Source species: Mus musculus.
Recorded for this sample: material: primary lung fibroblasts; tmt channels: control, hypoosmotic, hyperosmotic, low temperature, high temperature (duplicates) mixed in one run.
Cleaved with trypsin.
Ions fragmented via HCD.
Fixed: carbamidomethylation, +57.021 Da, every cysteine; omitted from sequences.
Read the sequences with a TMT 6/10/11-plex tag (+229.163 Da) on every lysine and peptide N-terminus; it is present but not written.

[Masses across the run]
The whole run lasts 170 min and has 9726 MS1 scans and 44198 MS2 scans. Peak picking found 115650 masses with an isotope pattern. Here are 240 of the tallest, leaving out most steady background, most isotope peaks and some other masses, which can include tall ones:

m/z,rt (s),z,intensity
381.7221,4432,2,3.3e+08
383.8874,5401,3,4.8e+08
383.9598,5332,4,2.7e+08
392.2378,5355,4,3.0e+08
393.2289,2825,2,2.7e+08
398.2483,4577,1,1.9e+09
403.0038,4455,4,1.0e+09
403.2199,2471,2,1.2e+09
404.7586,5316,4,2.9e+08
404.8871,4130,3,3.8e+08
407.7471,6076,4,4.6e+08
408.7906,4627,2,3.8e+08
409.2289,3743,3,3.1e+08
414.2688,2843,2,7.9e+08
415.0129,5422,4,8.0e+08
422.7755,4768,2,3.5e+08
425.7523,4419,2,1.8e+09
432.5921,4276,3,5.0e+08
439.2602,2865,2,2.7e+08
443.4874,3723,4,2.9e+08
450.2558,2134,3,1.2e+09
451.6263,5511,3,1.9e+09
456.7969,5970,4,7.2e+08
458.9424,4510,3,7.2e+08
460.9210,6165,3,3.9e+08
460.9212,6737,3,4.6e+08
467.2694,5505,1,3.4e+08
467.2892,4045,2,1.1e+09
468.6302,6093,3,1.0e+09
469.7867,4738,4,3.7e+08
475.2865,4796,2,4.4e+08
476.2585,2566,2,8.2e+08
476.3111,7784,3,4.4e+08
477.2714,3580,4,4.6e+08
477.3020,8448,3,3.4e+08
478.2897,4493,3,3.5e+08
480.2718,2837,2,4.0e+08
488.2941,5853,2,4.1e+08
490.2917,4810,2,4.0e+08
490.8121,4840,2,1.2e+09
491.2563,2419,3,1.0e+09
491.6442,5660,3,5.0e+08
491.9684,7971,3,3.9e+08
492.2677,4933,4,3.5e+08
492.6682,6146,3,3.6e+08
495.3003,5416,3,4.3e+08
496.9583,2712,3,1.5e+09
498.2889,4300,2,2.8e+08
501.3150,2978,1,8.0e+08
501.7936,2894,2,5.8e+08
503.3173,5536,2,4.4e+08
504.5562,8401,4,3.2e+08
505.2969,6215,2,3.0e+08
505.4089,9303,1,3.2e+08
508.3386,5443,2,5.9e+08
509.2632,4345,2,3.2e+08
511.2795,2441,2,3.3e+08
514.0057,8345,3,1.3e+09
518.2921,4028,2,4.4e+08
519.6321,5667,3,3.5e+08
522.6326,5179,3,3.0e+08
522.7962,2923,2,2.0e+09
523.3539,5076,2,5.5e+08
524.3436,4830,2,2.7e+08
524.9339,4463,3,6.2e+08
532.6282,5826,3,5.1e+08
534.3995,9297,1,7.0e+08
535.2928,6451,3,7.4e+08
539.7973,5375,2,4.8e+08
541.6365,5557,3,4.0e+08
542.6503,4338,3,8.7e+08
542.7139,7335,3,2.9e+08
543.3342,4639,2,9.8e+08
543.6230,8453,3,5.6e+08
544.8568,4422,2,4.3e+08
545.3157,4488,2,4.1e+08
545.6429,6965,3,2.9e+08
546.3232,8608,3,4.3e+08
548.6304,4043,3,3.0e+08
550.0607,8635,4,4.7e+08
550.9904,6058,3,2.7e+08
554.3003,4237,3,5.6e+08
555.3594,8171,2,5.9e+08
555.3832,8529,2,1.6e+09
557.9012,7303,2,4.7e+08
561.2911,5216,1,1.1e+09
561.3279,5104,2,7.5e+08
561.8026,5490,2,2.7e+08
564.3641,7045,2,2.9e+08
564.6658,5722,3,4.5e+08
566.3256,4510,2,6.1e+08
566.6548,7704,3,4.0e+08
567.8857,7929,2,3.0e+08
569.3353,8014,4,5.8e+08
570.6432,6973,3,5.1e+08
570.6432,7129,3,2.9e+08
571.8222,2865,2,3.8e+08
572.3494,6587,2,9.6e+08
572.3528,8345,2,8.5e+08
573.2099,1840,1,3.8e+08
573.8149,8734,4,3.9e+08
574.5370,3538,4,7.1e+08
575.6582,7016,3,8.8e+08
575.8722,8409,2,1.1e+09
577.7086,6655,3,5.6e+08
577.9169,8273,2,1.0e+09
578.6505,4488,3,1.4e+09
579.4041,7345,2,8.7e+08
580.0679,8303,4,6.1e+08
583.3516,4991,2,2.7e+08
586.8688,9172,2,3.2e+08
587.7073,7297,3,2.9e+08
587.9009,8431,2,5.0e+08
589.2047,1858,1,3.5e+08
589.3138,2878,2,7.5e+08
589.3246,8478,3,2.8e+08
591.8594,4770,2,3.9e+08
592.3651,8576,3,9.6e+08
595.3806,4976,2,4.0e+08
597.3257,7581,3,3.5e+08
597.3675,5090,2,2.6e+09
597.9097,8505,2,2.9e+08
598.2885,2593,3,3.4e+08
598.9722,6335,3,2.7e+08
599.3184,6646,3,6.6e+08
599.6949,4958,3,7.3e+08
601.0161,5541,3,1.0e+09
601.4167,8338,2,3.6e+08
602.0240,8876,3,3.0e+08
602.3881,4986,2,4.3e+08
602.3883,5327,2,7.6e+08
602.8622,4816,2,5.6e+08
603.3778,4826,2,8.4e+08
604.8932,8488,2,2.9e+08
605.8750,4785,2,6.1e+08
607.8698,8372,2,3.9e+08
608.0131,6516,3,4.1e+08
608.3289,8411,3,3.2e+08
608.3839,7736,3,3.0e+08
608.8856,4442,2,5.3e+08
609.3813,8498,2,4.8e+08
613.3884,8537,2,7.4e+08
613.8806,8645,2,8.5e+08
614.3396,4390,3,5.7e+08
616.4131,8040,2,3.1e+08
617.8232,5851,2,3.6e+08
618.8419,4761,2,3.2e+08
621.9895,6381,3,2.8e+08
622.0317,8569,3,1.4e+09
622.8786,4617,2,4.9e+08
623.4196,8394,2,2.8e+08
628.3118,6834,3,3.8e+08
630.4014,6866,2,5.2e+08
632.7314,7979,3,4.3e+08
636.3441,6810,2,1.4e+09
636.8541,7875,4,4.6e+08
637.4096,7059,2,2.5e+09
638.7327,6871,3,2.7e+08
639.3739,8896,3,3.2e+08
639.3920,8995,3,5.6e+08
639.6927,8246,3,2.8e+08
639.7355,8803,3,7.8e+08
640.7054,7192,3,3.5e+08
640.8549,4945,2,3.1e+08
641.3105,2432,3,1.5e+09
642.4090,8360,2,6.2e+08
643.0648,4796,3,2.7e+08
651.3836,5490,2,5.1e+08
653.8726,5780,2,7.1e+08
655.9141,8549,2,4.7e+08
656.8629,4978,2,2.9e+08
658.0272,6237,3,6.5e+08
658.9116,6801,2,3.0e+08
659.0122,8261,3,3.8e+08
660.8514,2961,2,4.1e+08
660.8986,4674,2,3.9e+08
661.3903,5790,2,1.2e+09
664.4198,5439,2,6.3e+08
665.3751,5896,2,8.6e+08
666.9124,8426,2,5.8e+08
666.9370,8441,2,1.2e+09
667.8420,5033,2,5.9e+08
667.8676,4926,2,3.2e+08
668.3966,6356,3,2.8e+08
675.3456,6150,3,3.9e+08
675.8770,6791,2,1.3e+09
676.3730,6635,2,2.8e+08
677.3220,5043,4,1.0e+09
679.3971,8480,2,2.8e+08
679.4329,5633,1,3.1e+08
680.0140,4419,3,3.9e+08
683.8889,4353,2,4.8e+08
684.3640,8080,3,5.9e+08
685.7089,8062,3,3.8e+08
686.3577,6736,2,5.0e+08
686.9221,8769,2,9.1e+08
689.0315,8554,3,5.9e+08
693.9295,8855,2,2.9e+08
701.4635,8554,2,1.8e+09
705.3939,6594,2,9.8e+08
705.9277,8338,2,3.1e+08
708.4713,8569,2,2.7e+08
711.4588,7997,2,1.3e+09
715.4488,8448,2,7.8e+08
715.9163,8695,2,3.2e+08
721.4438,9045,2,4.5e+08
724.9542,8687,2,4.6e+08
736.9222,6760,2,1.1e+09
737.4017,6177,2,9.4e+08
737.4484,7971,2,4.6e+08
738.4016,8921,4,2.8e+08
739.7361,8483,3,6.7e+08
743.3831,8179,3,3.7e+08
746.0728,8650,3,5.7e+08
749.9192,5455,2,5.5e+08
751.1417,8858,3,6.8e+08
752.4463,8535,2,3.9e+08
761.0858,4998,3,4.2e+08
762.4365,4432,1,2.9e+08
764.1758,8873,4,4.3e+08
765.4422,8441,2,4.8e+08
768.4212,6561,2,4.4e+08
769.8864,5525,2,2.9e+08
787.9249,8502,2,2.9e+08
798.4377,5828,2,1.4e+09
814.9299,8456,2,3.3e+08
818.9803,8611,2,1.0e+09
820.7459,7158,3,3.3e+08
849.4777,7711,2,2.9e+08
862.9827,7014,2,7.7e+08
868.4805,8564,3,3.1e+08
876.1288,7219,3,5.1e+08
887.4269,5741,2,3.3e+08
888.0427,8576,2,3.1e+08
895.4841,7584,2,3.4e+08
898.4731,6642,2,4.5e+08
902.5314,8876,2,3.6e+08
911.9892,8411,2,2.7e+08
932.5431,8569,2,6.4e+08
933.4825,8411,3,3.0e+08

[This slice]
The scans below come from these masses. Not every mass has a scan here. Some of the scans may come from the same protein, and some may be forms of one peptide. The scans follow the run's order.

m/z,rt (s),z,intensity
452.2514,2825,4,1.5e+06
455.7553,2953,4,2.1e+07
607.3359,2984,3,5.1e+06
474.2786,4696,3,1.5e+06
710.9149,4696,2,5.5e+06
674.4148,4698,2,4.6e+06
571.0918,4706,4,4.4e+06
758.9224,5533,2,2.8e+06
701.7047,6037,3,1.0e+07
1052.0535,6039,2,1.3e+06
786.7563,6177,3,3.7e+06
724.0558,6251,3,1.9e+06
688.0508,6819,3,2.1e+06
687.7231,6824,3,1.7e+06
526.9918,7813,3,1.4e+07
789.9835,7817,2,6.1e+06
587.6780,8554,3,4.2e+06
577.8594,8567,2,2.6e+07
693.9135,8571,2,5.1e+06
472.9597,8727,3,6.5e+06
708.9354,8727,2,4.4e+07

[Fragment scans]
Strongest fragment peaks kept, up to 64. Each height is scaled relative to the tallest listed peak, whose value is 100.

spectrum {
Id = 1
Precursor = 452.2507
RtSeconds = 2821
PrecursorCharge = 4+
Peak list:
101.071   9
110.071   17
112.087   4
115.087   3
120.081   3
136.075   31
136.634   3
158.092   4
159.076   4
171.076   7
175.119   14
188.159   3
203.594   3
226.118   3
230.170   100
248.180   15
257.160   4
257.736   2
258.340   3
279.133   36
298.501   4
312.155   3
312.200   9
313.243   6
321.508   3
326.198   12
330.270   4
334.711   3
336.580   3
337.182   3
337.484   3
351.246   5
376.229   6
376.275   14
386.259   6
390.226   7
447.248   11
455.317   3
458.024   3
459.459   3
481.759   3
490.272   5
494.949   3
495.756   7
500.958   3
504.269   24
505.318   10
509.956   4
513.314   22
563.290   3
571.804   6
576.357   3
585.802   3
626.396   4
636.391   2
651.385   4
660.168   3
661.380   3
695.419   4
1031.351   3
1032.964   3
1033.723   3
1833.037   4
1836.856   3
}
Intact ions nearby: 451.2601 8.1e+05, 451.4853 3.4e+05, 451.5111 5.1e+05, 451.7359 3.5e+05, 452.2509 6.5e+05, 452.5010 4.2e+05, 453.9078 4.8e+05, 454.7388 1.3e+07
Explained peaks: [(279.133, "y2 +PY"), (636.391, "y3 +K"), (651.385, "b4"), (326.198, "b4(2+)"), (390.226, "b5(2+) +Q"), (447.248, "b6(2+) +N"), (298.501, "b6(3+)"), (504.269, "b7(2+) +N"), (585.802, "b8(2+) +Y"), (509.956, "b9(3+) +K"), (495.756, "b7-17(2+)"), (101.071, "immonium Q"), (110.071, "immonium H"), (136.075, "immonium Y"), (230.170, "whole tag")]
Rank 1: R[+14.0157]GGHQNNYKPY
Confidence in the match: good

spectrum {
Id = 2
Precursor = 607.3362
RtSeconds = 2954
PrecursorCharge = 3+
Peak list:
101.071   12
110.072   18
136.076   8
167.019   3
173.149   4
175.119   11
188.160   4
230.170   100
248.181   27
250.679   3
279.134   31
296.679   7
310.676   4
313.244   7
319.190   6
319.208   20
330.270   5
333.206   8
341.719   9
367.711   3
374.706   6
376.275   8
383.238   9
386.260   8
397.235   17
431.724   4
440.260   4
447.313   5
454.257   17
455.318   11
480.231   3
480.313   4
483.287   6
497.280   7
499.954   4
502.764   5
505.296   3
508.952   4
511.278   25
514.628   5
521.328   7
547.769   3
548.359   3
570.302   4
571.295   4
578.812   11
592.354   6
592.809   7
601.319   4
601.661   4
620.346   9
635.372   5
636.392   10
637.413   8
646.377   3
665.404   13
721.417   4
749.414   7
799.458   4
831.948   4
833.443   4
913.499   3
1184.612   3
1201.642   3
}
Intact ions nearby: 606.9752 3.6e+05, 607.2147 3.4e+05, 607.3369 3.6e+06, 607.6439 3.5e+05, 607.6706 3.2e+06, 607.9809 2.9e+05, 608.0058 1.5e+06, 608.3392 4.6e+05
Compared with scan 1, this peptide measures about 14.01 Da heavier. Recurring here: that scan's y2 and y3. Shifted by that mass, divided by the ion's charge: scan 1's b4 to 665.404, b4(2+) to 333.206, b5(2+) to 397.235, b6(2+) to 454.257, b7(2+) to 511.278.
Explained peaks: [(279.134, "y2 +PY"), (636.392, "y3 +K"), (799.458, "y4 +Y"), (913.499, "y5 +N"), (665.404, "b4"), (333.206, "b4(2+)"), (397.235, "b5(2+) +Q"), (454.257, "b6(2+) +N"), (511.278, "b7(2+) +N"), (1184.612, "b8 +Y"), (592.809, "b8(2+)"), (502.764, "b7-17(2+)"), (637.413, "a4"), (601.661, "prec-17(3+)"), (635.372, "int NYK"), (749.414, "int NNYK"), (101.071, "immonium Q"), (110.072, "immonium H"), (136.076, "immonium Y"), (230.170, "whole tag")]
Rank 1: R[+28.0313]GGHQNNYKPY
Confidence in the match: fair

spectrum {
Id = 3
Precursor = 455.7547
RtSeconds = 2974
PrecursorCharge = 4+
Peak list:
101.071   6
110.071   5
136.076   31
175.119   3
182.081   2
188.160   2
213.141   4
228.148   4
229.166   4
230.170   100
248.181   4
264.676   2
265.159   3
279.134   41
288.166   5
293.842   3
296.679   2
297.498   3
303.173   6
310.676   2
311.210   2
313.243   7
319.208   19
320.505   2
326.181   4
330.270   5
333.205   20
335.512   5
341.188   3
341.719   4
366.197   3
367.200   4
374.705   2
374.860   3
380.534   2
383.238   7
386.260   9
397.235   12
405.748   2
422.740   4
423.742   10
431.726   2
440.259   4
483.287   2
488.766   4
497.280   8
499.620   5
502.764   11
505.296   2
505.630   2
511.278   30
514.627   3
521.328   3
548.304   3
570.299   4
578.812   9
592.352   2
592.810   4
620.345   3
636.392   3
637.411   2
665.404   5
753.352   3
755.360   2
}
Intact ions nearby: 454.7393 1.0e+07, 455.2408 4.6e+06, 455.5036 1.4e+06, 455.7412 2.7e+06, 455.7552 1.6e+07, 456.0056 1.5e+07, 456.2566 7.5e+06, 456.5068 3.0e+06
Relative to scan 1, this peptide measures about 14.02 Da heavier. The peaks in common include that scan's y2 and y3. Moved by the same mass, divided by the ion's charge: that scan's b4 to 665.404, b4(2+) to 333.205, b5(2+) to 397.235, b6(3+) to 303.173, b7(2+) to 511.278.
Explained peaks: [(182.081, "y1 +Y"), (279.134, "y2 +P"), (636.392, "y3 +K"), (264.676, "b3(2+) +R[+28.0313]GG"), (665.404, "b4 +H"), (333.205, "b4(2+)"), (397.235, "b5(2+) +Q"), (265.159, "b5(3+)"), (303.173, "b6(3+) +N"), (511.278, "b7(2+) +N"), (341.188, "b7(3+)"), (592.810, "b8(2+) +Y"), (514.627, "b9(3+) +K"), (502.764, "b7-17(2+)"), (637.411, "a4"), (101.071, "immonium Q"), (110.071, "immonium H"), (136.076, "immonium Y"), (230.170, "whole tag")]
Rank 1: R[+28.0313]GGHQNNYKPY
Confidence in the match: good

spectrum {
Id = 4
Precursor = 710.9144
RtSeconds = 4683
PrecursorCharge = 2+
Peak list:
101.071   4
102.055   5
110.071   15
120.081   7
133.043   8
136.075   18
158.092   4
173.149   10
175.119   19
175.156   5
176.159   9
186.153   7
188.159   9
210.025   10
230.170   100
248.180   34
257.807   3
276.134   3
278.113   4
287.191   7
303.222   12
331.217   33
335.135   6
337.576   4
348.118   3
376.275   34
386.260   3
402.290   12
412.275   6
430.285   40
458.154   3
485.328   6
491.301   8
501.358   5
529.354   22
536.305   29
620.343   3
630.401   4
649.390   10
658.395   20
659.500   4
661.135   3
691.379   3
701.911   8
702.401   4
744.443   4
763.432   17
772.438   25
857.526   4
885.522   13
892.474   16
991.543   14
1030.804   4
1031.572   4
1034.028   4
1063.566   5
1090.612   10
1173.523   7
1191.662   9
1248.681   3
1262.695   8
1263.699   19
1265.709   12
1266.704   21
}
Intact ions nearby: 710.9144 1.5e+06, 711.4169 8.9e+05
Explained peaks: [(376.275, "y1 +K"), (536.305, "y2 +C"), (649.390, "y3 +I"), (763.432, "y4 +N"), (892.474, "y5 +E"), (991.543, "y6 +V"), (1090.612, "y7 +V"), (331.217, "b1 +T"), (430.285, "b2 +V"), (529.354, "b3 +V"), (658.395, "b4 +E"), (772.438, "b5 +N"), (885.522, "b6 +I"), (412.275, "b2-18"), (303.222, "a1"), (402.290, "a2"), (501.358, "a3"), (630.401, "a4"), (744.443, "a5"), (857.526, "a6"), (701.911, "prec-18(2+)"), (702.401, "prec-17(2+)"), (102.055, "immonium E"), (133.043, "immonium C(cam)"), (230.170, "whole tag")]
Rank 1: TVVENICK
Confidence in the match: firm

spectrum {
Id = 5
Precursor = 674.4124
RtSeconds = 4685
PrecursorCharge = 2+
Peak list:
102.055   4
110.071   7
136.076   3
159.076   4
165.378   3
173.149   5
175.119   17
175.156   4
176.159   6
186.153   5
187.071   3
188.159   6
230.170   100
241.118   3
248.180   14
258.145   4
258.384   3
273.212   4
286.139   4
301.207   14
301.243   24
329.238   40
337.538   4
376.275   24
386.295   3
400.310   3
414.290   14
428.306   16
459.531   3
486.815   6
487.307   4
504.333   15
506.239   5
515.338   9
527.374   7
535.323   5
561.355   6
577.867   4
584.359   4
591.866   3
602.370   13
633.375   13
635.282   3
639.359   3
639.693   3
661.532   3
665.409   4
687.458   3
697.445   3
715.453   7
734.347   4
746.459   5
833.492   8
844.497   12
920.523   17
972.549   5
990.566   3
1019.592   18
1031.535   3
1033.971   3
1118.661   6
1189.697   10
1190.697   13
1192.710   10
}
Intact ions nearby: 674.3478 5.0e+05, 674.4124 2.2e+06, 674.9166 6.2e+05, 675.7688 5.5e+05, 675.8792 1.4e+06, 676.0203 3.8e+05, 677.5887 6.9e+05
Explained peaks: [(376.275, "y1 +K"), (504.333, "y2 +Q"), (633.375, "y3 +E"), (746.459, "y4 +I"), (833.492, "y5 +S"), (920.523, "y6 +S"), (1019.592, "y7 +V"), (329.238, "b1 +V"), (428.306, "b2 +V"), (515.338, "b3 +S"), (602.370, "b4 +S"), (715.453, "b5 +I"), (844.497, "b6 +E"), (972.549, "b7 +Q"), (487.307, "y2-17"), (584.359, "b4-18"), (697.445, "b5-18"), (301.243, "a1"), (400.310, "a2"), (687.458, "a5"), (665.409, "prec-18(2+)"), (102.055, "immonium E"), (230.170, "whole tag")]
Rank 1: VVSSIEQK
Confidence in the match: firm

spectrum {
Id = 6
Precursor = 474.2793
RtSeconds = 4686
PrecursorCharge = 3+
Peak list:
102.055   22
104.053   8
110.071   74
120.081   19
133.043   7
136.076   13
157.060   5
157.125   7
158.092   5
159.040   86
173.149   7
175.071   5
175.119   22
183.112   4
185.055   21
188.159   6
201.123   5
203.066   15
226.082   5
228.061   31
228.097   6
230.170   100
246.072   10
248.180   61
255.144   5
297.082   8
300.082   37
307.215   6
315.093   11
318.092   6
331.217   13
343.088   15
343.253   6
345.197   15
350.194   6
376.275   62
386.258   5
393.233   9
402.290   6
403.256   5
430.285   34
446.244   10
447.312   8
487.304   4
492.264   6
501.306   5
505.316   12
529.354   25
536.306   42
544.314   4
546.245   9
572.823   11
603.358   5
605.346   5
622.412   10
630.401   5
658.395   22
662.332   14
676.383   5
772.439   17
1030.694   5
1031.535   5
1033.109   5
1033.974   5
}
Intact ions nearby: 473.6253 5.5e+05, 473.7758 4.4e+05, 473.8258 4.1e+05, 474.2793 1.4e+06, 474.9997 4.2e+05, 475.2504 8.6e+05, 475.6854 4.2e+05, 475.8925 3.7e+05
Same neutral mass as scan 4, in a different charge state and at about the same time. Shared peaks include that scan's b1, b2, b3, b4, b5, y1 and y2.
Explained peaks: [(376.275, "y1 +K"), (536.306, "y2 +C"), (331.217, "b1 +T"), (430.285, "b2 +V"), (529.354, "b3 +V"), (658.395, "b4 +E"), (772.439, "b5 +N"), (402.290, "a2"), (630.401, "a4"), (102.055, "immonium E"), (133.043, "immonium C(cam)"), (230.170, "whole tag")]
Rank 1: TVVENICK
Confidence in the match: firm

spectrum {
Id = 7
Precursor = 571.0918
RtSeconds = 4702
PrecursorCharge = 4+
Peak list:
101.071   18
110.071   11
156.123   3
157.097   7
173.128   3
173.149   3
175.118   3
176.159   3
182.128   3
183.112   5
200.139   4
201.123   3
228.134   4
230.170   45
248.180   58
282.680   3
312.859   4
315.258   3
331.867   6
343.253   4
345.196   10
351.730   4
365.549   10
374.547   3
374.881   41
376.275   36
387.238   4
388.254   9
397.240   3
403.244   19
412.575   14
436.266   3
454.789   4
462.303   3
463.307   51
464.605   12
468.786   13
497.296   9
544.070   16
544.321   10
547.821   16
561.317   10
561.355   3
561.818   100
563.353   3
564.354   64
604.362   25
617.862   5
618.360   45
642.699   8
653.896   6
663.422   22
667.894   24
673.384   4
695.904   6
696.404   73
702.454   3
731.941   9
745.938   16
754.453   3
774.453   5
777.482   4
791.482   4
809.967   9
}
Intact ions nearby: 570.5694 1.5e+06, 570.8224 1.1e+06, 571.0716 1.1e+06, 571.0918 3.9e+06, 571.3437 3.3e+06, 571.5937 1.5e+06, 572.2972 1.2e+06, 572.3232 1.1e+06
Explained peaks: [(376.275, "y1 +K"), (463.307, "y2 +S"), (564.354, "y3 +T"), (282.680, "y3(2+)"), (663.422, "y4 +V"), (791.482, "y5 +Q"), (345.196, "b1 +D"), (702.454, "b2 +K"), (351.730, "b2(2+)"), (468.786, "b4(2+) +PH"), (312.859, "b4(3+)"), (497.296, "b5(2+) +G"), (331.867, "b5(3+)"), (561.818, "b6(2+) +E"), (374.881, "b6(3+)"), (618.360, "b7(2+) +I"), (412.575, "b7(3+)"), (667.894, "b8(2+) +V"), (696.404, "b9(2+) +G"), (464.605, "b9(3+)"), (745.938, "b10(2+) +V"), (809.967, "b11(2+) +Q"), (774.453, "y5-17"), (387.238, "y5-18(2+)"), (157.097, "int VG"), (173.128, "int VT-28"), (183.112, "int VT-18"), (200.139, "int VQ-28"), (201.123, "int VT"), (228.134, "int VQ"), (101.071, "immonium Q"), (110.071, "immonium H"), (230.170, "whole tag")]
Rank 1: DKPHGEIVGVQVTSK
Confidence in the match: firm

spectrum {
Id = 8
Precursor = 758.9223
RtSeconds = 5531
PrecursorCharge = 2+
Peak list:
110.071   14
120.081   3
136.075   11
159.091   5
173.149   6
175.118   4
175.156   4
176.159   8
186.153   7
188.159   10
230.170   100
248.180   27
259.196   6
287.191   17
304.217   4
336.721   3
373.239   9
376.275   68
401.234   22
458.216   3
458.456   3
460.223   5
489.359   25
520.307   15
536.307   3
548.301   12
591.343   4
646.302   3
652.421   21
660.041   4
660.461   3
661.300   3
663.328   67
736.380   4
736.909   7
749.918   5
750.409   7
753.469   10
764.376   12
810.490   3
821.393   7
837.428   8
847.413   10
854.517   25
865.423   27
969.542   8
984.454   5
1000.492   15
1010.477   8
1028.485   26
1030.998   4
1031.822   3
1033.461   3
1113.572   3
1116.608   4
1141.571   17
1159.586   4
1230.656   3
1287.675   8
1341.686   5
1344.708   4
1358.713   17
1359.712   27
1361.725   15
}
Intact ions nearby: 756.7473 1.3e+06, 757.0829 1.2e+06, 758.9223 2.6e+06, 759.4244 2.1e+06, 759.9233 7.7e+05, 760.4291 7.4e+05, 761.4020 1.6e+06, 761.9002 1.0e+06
Explained peaks: [(376.275, "y1 +K"), (489.359, "y2 +I"), (652.421, "y3 +Y"), (753.469, "y4 +T"), (854.517, "y5 +T"), (969.542, "y6 +D"), (1116.608, "y7 +F"), (1230.656, "y8 +N"), (287.191, "b1 +G"), (401.234, "b2 +N"), (548.301, "b3 +F"), (663.328, "b4 +D"), (764.376, "b5 +T"), (865.423, "b6 +T"), (1028.485, "b7 +Y"), (1141.571, "b8 +I"), (646.302, "b4-17"), (847.413, "b6-18"), (1010.477, "b7-18"), (259.196, "a1"), (373.239, "a2"), (520.307, "a3"), (736.380, "a5"), (837.428, "a6"), (1000.492, "a7"), (1113.572, "a8"), (749.918, "prec-18(2+)"), (750.409, "prec-17(2+)"), (120.081, "immonium F"), (136.075, "immonium Y"), (230.170, "whole tag")]
Rank 1: GNFDTTYIK
Confidence in the match: firm

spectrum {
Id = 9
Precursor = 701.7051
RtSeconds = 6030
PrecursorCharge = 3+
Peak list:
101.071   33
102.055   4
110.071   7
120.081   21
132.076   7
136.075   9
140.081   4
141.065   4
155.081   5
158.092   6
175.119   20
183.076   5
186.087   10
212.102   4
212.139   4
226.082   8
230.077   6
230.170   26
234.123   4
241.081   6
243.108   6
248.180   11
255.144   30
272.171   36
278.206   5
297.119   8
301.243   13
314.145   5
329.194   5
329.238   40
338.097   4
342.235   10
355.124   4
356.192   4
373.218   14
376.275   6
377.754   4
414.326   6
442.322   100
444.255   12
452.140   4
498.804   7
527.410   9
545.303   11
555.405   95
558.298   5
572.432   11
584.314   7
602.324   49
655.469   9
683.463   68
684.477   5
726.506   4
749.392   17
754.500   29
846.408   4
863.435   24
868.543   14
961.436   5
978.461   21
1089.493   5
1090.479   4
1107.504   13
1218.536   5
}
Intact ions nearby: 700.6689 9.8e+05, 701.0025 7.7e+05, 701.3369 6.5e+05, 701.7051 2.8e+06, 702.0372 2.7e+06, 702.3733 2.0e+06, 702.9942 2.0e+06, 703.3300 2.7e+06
Explained peaks: [(175.119, "y1 +R"), (272.171, "y2 +P"), (373.218, "y3 +T"), (444.255, "y4 +A"), (545.303, "y5 +T"), (602.324, "y6 +G"), (749.392, "y7 +F"), (863.435, "y8 +N"), (978.461, "y9 +D"), (1107.504, "y10 +E"), (329.238, "b1 +V"), (442.322, "b2 +L"), (555.405, "b3 +I"), (683.463, "b4 +Q"), (754.500, "b5 +A"), (868.543, "b6 +N"), (158.092, "y1-17"), (255.144, "y2-17"), (356.192, "y3-17"), (584.314, "y6-18"), (846.408, "y8-17"), (961.436, "y9-17"), (1089.493, "y10-18"), (1090.479, "y10-17"), (1218.536, "y11-17"), (301.243, "a1"), (414.326, "a2"), (527.410, "a3"), (655.469, "a4"), (726.506, "a5"), (186.087, "int AN"), (230.077, "int DN"), (243.108, "int NQ"), (314.145, "int QAN"), (101.071, "immonium Q"), (102.055, "immonium E"), (120.081, "immonium F"), (230.170, "whole tag")]
Rank 1: VLIQANQEDNFGTATPR
Confidence in the match: firm

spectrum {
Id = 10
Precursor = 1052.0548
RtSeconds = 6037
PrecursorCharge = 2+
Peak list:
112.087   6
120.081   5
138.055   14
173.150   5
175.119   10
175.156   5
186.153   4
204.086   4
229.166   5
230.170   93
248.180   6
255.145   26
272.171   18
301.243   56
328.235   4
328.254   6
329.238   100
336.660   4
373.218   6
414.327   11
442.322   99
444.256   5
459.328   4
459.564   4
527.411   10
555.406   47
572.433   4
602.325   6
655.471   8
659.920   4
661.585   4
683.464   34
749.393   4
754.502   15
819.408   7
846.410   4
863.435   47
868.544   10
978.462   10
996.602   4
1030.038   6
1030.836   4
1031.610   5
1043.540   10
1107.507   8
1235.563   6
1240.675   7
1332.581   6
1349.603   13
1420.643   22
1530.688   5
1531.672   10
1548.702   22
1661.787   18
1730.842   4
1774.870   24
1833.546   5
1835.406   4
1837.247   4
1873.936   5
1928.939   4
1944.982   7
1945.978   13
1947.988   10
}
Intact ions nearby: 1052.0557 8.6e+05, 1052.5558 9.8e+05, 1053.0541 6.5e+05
Same neutral mass as scan 9, in a different charge state and at about the same time. Recurring here: that scan's y2, y3, y4, y6, y7, y8, y9 and y10.
Explained peaks: [(175.119, "y1 +R"), (272.171, "y2 +P"), (373.218, "y3 +T"), (444.256, "y4 +A"), (602.325, "y6 +GT"), (749.393, "y7 +F"), (863.435, "y8 +N"), (978.462, "y9 +D"), (1107.507, "y10 +E"), (1235.563, "y11 +Q"), (1349.603, "y12 +N"), (1420.643, "y13 +A"), (1548.702, "y14 +Q"), (1661.787, "y15 +I"), (1774.870, "y16 +L"), (329.238, "b1 +V"), (442.322, "b2 +L"), (555.406, "b3 +I"), (683.464, "b4 +Q"), (754.502, "b5 +A"), (868.544, "b6 +N"), (996.602, "b7 +Q"), (1240.675, "b9 +ED"), (255.145, "y2-17"), (846.410, "y8-17"), (1332.581, "y12-17"), (1530.688, "y14-18"), (1531.672, "y14-17"), (301.243, "a1"), (414.327, "a2"), (527.411, "a3"), (655.471, "a4"), (1043.540, "prec-17(2+)"), (112.087, "immonium R-17"), (120.081, "immonium F"), (230.170, "whole tag")]
Rank 1: VLIQANQEDNFGTATPR
Confidence in the match: firm

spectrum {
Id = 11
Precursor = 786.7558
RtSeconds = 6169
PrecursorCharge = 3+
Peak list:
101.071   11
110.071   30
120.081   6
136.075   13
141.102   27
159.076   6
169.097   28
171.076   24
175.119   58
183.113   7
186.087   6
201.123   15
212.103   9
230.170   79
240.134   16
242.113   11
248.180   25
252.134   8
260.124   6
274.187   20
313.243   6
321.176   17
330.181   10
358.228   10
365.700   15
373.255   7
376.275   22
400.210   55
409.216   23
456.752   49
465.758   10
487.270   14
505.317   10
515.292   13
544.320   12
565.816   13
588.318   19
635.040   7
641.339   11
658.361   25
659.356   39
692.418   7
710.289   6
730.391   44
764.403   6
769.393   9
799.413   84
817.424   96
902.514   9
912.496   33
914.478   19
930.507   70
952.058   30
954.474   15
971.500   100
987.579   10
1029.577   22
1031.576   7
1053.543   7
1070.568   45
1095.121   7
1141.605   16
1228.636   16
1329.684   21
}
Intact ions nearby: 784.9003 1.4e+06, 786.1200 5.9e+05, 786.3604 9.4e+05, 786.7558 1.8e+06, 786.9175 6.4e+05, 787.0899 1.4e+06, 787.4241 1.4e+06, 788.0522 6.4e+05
Explained peaks: [(175.119, "y1 +R"), (274.187, "y2 +V"), (373.255, "y3 +V"), (544.320, "y5 +GN"), (658.361, "y6 +N"), (914.478, "y8 +QQ"), (971.500, "y9 +G"), (1070.568, "y10 +V"), (1141.605, "y11 +A"), (1228.636, "y12 +S"), (1329.684, "y13 +T"), (358.228, "b1 +Q"), (487.270, "b2 +E"), (588.318, "b3 +T"), (659.356, "b4 +A"), (730.391, "b5 +A"), (817.424, "b6 +S"), (930.507, "b7 +L"), (1029.577, "b8 +V"), (769.393, "y7-17"), (954.474, "y9-17"), (1053.543, "y10-17"), (641.339, "b4-18"), (799.413, "b6-18"), (912.496, "b7-18"), (902.514, "a7"), (159.076, "int AS"), (183.113, "int SL-18"), (186.087, "int GQ"), (201.123, "int SL"), (242.113, "int TSA-18"), (260.124, "int TSA"), (101.071, "immonium Q"), (230.170, "whole tag")]
Rank 1: QETAASLVTSAVGQQNGNVVR
Confidence in the match: firm

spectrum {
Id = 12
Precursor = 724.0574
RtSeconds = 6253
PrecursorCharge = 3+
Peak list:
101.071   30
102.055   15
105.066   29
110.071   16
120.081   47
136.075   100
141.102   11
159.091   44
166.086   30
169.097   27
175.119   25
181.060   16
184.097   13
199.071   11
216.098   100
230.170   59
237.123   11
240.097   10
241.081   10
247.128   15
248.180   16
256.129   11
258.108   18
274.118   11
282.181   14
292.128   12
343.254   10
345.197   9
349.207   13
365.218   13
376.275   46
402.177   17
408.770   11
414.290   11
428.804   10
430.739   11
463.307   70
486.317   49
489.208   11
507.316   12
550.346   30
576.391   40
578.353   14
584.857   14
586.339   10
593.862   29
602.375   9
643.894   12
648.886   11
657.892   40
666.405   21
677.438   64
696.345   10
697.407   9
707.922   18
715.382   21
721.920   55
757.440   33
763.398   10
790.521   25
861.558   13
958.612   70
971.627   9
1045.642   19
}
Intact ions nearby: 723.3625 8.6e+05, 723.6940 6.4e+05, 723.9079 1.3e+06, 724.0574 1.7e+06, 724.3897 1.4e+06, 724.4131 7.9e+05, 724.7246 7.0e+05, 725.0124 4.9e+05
Explained peaks: [(166.086, "y1 +F"), (237.123, "y2 +A"), (428.804, "b4(2+)"), (971.627, "b5 +D"), (486.317, "b5(2+)"), (550.346, "b6(2+) +Q"), (593.862, "b7(2+) +S"), (657.892, "b8(2+) +Q"), (721.920, "b9(2+) +Q"), (757.440, "b10(2+) +A"), (584.857, "b7-18(2+)"), (648.886, "b8-18(2+)"), (101.071, "immonium Q"), (102.055, "immonium E"), (120.081, "immonium F"), (136.075, "immonium Y"), (230.170, "whole tag")]
Rank 1: KGIVDQSQQAYQEAF
Confidence in the match: firm

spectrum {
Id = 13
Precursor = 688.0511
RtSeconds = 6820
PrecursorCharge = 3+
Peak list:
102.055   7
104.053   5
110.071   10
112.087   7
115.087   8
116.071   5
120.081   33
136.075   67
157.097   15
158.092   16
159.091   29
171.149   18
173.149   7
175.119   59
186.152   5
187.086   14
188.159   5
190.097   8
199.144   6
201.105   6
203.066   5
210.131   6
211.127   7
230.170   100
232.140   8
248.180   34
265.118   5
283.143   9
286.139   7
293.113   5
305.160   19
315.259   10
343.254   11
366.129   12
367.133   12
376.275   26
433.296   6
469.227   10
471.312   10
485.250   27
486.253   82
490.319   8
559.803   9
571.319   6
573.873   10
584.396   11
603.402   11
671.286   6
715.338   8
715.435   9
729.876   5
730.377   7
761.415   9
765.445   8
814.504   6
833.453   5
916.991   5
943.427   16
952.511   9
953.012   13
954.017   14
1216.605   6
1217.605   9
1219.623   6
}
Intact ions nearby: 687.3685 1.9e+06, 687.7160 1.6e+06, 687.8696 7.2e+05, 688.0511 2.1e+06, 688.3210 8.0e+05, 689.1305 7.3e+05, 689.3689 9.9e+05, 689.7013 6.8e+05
Explained peaks: [(376.275, "y1 +K"), (490.319, "y2 +N"), (603.402, "y3 +L"), (833.453, "y5 +DD"), (559.803, "y7(2+) +ER"), (343.254, "b1 +L"), (471.312, "b2 +Q"), (584.396, "b3 +L"), (715.435, "b4 +M"), (814.504, "b5 +V"), (729.876, "b10(2+)"), (730.377, "y10-18(2+)"), (315.259, "a1"), (102.055, "immonium E"), (104.053, "immonium M"), (112.087, "immonium R-17"), (230.170, "whole tag")]
Rank 1: LQLMVEERDDLNK picked at isotope +1
Confidence in the match: good

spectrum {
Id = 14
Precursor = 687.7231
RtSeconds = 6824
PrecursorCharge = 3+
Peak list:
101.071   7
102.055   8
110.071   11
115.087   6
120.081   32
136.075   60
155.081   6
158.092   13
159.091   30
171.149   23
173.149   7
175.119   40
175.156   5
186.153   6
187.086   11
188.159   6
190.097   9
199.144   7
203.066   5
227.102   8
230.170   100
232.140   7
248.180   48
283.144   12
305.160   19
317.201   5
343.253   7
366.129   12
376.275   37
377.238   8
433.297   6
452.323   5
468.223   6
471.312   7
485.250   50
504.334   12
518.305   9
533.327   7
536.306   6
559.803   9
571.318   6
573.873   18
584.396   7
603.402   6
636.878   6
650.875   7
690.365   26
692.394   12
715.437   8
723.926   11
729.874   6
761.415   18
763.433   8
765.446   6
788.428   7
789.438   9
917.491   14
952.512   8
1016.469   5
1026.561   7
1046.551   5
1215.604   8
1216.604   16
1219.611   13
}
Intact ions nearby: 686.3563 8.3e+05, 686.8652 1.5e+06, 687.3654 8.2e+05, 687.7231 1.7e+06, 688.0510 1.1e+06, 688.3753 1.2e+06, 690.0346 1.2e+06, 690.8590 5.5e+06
Explained peaks: [(376.275, "y1 +K"), (603.402, "y3 +LN"), (559.803, "y7(2+)"), (343.253, "b1 +L"), (471.312, "b2 +Q"), (584.396, "b3 +L"), (715.437, "b4 +M"), (729.874, "b10(2+)"), (101.071, "immonium Q"), (102.055, "immonium E"), (230.170, "whole tag")]
Rank 1: LQLMVEERDDLNK
Confidence in the match: good
Likely also present: SPFEVQVGPEAGMQK, 3+, precursor 688.04. Ions: y2 504.334, b4 690.365, y4 692.394, y5 763.433, b5 789.438, b6 917.491, y8 1046.551

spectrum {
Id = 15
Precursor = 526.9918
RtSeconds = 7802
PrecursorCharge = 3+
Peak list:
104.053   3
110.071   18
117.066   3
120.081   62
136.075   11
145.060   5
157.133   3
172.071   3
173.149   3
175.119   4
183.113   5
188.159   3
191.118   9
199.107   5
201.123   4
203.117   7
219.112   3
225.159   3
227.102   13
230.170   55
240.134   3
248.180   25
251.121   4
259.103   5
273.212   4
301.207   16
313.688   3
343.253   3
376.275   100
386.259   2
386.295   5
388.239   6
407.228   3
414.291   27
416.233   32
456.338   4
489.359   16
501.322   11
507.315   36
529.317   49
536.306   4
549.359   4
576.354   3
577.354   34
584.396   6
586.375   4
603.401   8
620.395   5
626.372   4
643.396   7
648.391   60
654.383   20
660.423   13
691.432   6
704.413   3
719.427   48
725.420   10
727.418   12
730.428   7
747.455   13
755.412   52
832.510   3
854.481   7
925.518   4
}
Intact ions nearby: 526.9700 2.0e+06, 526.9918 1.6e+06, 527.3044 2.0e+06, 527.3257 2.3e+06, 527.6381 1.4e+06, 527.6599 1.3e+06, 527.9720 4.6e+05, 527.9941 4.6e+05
Explained peaks: [(376.275, "y1 +K"), (489.359, "y2 +L"), (603.401, "y3 +N"), (660.423, "y4 +G"), (747.455, "y5 +S"), (301.207, "b1 +A"), (414.291, "b2 +I"), (577.354, "b3 +Y"), (648.391, "b4 +A"), (719.427, "b5 +A"), (832.510, "b6 +L"), (586.375, "y3-17"), (643.396, "y4-17"), (730.428, "y5-17"), (273.212, "a1"), (386.295, "a2"), (549.359, "a3"), (620.395, "a4"), (691.432, "a5"), (117.066, "int SG-28"), (145.060, "int SG"), (172.071, "int GN"), (183.113, "int LS-18"), (201.123, "int LS"), (259.103, "int SGN"), (136.075, "immonium Y"), (230.170, "whole tag")]
Rank 1: AIYAALSGNLK
Confidence in the match: firm
Likely also present: GEIPEVAFMK, 3+, precursor 526.97. Ions: b2 416.233, y2 507.315, b3 529.317, b4 626.372, y3 654.383, y4 725.420, b5 755.412, b6 854.481, b7 925.518

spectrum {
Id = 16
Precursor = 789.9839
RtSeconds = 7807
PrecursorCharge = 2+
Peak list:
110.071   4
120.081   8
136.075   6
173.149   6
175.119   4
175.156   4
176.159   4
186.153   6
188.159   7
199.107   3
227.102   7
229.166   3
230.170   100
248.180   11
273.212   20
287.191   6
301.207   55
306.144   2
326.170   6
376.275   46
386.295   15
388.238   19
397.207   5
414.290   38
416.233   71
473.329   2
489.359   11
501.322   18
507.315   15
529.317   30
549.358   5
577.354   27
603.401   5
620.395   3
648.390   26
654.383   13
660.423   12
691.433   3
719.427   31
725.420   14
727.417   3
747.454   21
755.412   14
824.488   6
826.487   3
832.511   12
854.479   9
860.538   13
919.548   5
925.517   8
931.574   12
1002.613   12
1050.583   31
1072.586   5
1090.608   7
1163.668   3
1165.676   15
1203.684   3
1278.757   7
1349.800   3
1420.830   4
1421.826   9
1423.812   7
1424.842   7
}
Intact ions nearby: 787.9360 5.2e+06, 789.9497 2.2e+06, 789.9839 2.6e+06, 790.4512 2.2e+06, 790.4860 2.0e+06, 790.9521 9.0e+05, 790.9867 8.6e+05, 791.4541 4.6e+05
The same neutral mass as scan 15, in a different charge state and at about the same time. Shared peaks include scan 15's b4, b5, b6, y1, y2, y3, y4 and y5.
Explained peaks: [(376.275, "y1 +K"), (489.359, "y2 +L"), (603.401, "y3 +N"), (660.423, "y4 +G"), (747.454, "y5 +S"), (860.538, "y6 +L"), (931.574, "y7 +A"), (1002.613, "y8 +A"), (1165.676, "y9 +Y"), (1278.757, "y10 +I"), (301.207, "b1 +A"), (414.290, "b2 +I"), (577.354, "b3 +Y"), (648.390, "b4 +A"), (719.427, "b5 +A"), (832.511, "b6 +L"), (919.548, "b7 +S"), (1090.608, "b9 +GN"), (1203.684, "b10 +L"), (273.212, "a1"), (386.295, "a2"), (549.358, "a3"), (620.395, "a4"), (691.433, "a5"), (306.144, "int YAA"), (136.075, "immonium Y"), (230.170, "whole tag")]
Rank 1: AIYAALSGNLK
Confidence in the match: firm
Likely also present: GEIPEVAFMK, 2+, precursor 789.95. Ions: b2 416.233, y2 507.315, b3 529.317, y3 654.383, y4 725.420, b5 755.412, y5 824.488, b6 854.479, b7 925.517, y7 1050.583, b8 1072.586, y8 1163.668

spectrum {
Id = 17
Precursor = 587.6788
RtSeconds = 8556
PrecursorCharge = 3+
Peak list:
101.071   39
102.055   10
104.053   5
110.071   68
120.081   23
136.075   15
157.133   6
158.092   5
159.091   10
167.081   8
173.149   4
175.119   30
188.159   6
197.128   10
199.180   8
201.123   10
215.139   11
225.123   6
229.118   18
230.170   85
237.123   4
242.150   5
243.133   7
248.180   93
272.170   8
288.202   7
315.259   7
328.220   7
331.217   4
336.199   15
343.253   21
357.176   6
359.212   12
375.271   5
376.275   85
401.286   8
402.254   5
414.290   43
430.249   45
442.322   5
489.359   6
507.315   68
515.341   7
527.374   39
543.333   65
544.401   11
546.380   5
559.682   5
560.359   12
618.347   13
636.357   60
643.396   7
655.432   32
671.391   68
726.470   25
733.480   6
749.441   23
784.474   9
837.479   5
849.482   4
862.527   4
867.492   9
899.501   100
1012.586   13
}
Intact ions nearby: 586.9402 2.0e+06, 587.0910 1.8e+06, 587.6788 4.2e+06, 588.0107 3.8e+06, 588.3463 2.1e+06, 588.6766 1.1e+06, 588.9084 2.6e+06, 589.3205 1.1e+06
Explained peaks: [(376.275, "y1 +K"), (507.315, "y2 +M"), (636.357, "y3 +E"), (749.441, "y4 +L"), (862.527, "y5 +L"), (359.212, "b1 +E"), (430.249, "b2 +A"), (543.333, "b3 +L"), (671.391, "b4 +Q"), (784.474, "b5 +L"), (899.501, "b6 +D"), (1012.586, "b7 +L"), (618.347, "y3-18"), (331.217, "a1"), (402.254, "a2"), (515.341, "a3"), (643.396, "a4"), (201.123, "int LD-28"), (215.139, "int LE-28"), (225.123, "int LE-18"), (229.118, "int LD"), (242.150, "int LQ"), (243.133, "int LE"), (357.176, "int QLD"), (101.071, "immonium Q"), (102.055, "immonium E"), (104.053, "immonium M"), (230.170, "whole tag")]
Rank 1: EALQLDLLEMK
Confidence in the match: firm

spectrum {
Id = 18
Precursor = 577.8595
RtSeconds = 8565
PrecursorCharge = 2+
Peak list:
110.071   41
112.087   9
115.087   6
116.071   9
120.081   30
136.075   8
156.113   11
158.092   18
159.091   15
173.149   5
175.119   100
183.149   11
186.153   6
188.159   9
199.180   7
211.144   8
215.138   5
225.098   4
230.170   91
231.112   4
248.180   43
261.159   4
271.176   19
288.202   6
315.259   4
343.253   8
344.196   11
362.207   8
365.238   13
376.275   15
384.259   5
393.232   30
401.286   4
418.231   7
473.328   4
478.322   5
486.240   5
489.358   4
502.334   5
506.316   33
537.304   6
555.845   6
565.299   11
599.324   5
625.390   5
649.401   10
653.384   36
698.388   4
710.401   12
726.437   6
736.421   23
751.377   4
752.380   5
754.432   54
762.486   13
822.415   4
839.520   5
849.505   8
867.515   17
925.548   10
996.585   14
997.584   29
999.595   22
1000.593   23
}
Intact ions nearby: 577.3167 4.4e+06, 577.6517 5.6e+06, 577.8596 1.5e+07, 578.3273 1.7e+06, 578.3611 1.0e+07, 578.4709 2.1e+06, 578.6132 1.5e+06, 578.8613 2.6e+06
Explained peaks: [(175.119, "y1 +R"), (288.202, "y2 +I"), (401.286, "y3 +L"), (502.334, "y4 +T"), (649.401, "y5 +F"), (762.486, "y6 +L"), (393.232, "b1 +Y"), (506.316, "b2 +L"), (653.384, "b3 +F"), (754.432, "b4 +T"), (867.515, "b5 +L"), (158.092, "y1-17"), (271.176, "y2-17"), (384.259, "y3-17"), (736.421, "b4-18"), (849.505, "b5-18"), (365.238, "a1"), (478.322, "a2"), (625.390, "a3"), (726.437, "a4"), (839.520, "a5"), (215.138, "int TL"), (261.159, "int LF"), (344.196, "int LFT-18"), (362.207, "int LFT"), (112.087, "immonium R-17"), (120.081, "immonium F"), (136.075, "immonium Y"), (230.170, "whole tag")]
Rank 1: YLFTLIR
Confidence in the match: firm
Likely also present: MGFWAPLVLSHSR, 3+, precursor 577.32. Ions: b2 418.231, y4 486.240, b3 565.299, y5 599.324, y6 698.388, b4 751.377, b5 822.415

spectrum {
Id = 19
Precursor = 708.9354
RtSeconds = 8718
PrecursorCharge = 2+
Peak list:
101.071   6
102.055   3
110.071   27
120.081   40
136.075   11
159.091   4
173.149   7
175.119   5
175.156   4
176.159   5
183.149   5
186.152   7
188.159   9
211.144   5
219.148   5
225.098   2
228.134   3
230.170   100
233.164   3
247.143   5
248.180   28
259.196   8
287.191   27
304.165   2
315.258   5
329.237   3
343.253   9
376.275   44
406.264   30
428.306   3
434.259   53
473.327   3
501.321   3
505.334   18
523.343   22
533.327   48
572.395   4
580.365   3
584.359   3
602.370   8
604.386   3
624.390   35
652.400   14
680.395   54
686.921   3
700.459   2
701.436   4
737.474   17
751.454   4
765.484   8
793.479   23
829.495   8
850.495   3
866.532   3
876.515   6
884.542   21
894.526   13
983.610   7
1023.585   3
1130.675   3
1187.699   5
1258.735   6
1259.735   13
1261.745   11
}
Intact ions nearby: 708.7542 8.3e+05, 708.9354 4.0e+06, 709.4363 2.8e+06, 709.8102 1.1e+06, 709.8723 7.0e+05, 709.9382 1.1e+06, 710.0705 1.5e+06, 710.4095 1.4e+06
Explained peaks: [(376.275, "y1 +K"), (523.343, "y2 +F"), (624.390, "y3 +T"), (737.474, "y4 +I"), (884.542, "y5 +F"), (983.610, "y6 +V"), (1130.675, "y7 +F"), (287.191, "b1 +G"), (434.259, "b2 +F"), (533.327, "b3 +V"), (680.395, "b4 +F"), (793.479, "b5 +I"), (894.526, "b6 +T"), (866.532, "y5-18"), (876.515, "b6-18"), (1023.585, "b7-18"), (259.196, "a1"), (406.264, "a2"), (505.334, "a3"), (652.400, "a4"), (765.484, "a5"), (219.148, "int FV-28"), (247.143, "int FV"), (120.081, "immonium F"), (230.170, "whole tag")]
Rank 1: GFVFITFK
Confidence in the match: firm

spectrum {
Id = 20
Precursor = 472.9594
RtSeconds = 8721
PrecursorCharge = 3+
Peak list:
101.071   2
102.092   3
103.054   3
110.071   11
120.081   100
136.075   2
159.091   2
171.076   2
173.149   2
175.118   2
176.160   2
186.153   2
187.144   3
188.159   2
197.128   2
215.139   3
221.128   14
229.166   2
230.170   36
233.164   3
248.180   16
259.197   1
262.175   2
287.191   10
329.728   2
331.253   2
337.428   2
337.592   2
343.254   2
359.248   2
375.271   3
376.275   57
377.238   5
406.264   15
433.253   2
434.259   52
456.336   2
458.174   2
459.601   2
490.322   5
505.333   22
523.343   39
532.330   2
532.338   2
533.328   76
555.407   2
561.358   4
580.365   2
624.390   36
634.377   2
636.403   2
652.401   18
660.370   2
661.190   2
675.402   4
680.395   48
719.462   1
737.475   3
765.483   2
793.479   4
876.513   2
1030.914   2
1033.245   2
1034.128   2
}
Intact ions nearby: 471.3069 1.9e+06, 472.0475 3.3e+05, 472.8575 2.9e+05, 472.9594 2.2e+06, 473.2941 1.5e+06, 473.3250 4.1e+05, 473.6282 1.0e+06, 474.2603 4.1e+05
The same neutral mass as scan 19, in a different charge state and at about the same time. The peaks in common include scan 19's b2, b3, b4, b5, y1, y2, y3 and y4.
Explained peaks: [(376.275, "y1 +K"), (523.343, "y2 +F"), (262.175, "y2(2+)"), (624.390, "y3 +T"), (737.475, "y4 +I"), (287.191, "b1 +G"), (434.259, "b2 +F"), (533.328, "b3 +V"), (680.395, "b4 +F"), (793.479, "b5 +I"), (359.248, "y1-17"), (719.462, "y4-18"), (876.513, "b6-18"), (259.197, "a1"), (406.264, "a2"), (505.333, "a3"), (652.401, "a4"), (765.483, "a5"), (187.144, "int IT-28"), (197.128, "int IT-18"), (215.139, "int IT"), (120.081, "immonium F"), (230.170, "whole tag")]
Rank 1: GFVFITFK
Confidence in the match: firm

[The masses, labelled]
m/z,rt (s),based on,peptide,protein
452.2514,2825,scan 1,R[+14.0157]GGHQNNYKPY,Hnrnpab
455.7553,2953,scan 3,R[+28.0313]GGHQNNYKPY,Hnrnpab
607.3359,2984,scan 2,R[+28.0313]GGHQNNYKPY (uncertain),"Hnrnpab, if the peptide is right"
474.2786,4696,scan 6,TVVENICK,Nup107
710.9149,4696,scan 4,TVVENICK,Nup107
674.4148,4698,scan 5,VVSSIEQK,Ywhaz
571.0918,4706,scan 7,DKPHGEIVGVQVTSK,Samd9l
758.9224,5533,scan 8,GNFDTTYIK,Samd9l
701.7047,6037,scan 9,VLIQANQEDNFGTATPR,Nup107
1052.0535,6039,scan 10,VLIQANQEDNFGTATPR,Nup107
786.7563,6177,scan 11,QETAASLVTSAVGQQNGNVVR,Hcfc1
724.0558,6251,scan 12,KGIVDQSQQAYQEAF,Ywhaz
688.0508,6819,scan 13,LQLMVEERDDLNK picked at isotope +1,Gcc2
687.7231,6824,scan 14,LQLMVEERDDLNK,Gcc2
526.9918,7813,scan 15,AIYAALSGNLK,Nup107
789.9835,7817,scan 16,AIYAALSGNLK,Nup107
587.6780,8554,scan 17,EALQLDLLEMK,Gcc2
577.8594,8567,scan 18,YLFTLIR,Nup107
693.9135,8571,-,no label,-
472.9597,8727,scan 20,GFVFITFK,Hnrnpab
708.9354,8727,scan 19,GFVFITFK,Hnrnpab

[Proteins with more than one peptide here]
- Scans 1, 3, 19 and 20: 2 peptides of Heterogeneous nuclear ribonucleoprotein A/B (Hnrnpab, Q99020). These scans cover residues 201-208 and 275-285 of its 285 residues. Scan 2 may belong here too.
- Scans 4, 6, 9, 10, 15, 16 and 18: 4 peptides of Nuclear pore complex protein Nup107 (Nup107, Q8BH74). These scans cover residues 32-48, 350-356, 427-437 and 639-646 of its 926 residues.
- Scans 5 and 12: 2 peptides of 14-3-3 protein zeta/delta (Ywhaz, P63101). These scans cover residues 61-68 and 139-153 of its 245 residues.
- Scans 7 and 8: 2 peptides of Sterile alpha motif domain-containing protein 9-like (Samd9l, Q69Z37). These scans cover residues 239-253 and 885-893 of its 1561 residues.
- Scans 13, 14 and 17: 2 peptides of GRIP and coiled-coil domain-containing protein 2 (Gcc2, Q8CHG3). These scans cover residues 722-734 and 846-856 of its 1680 residues.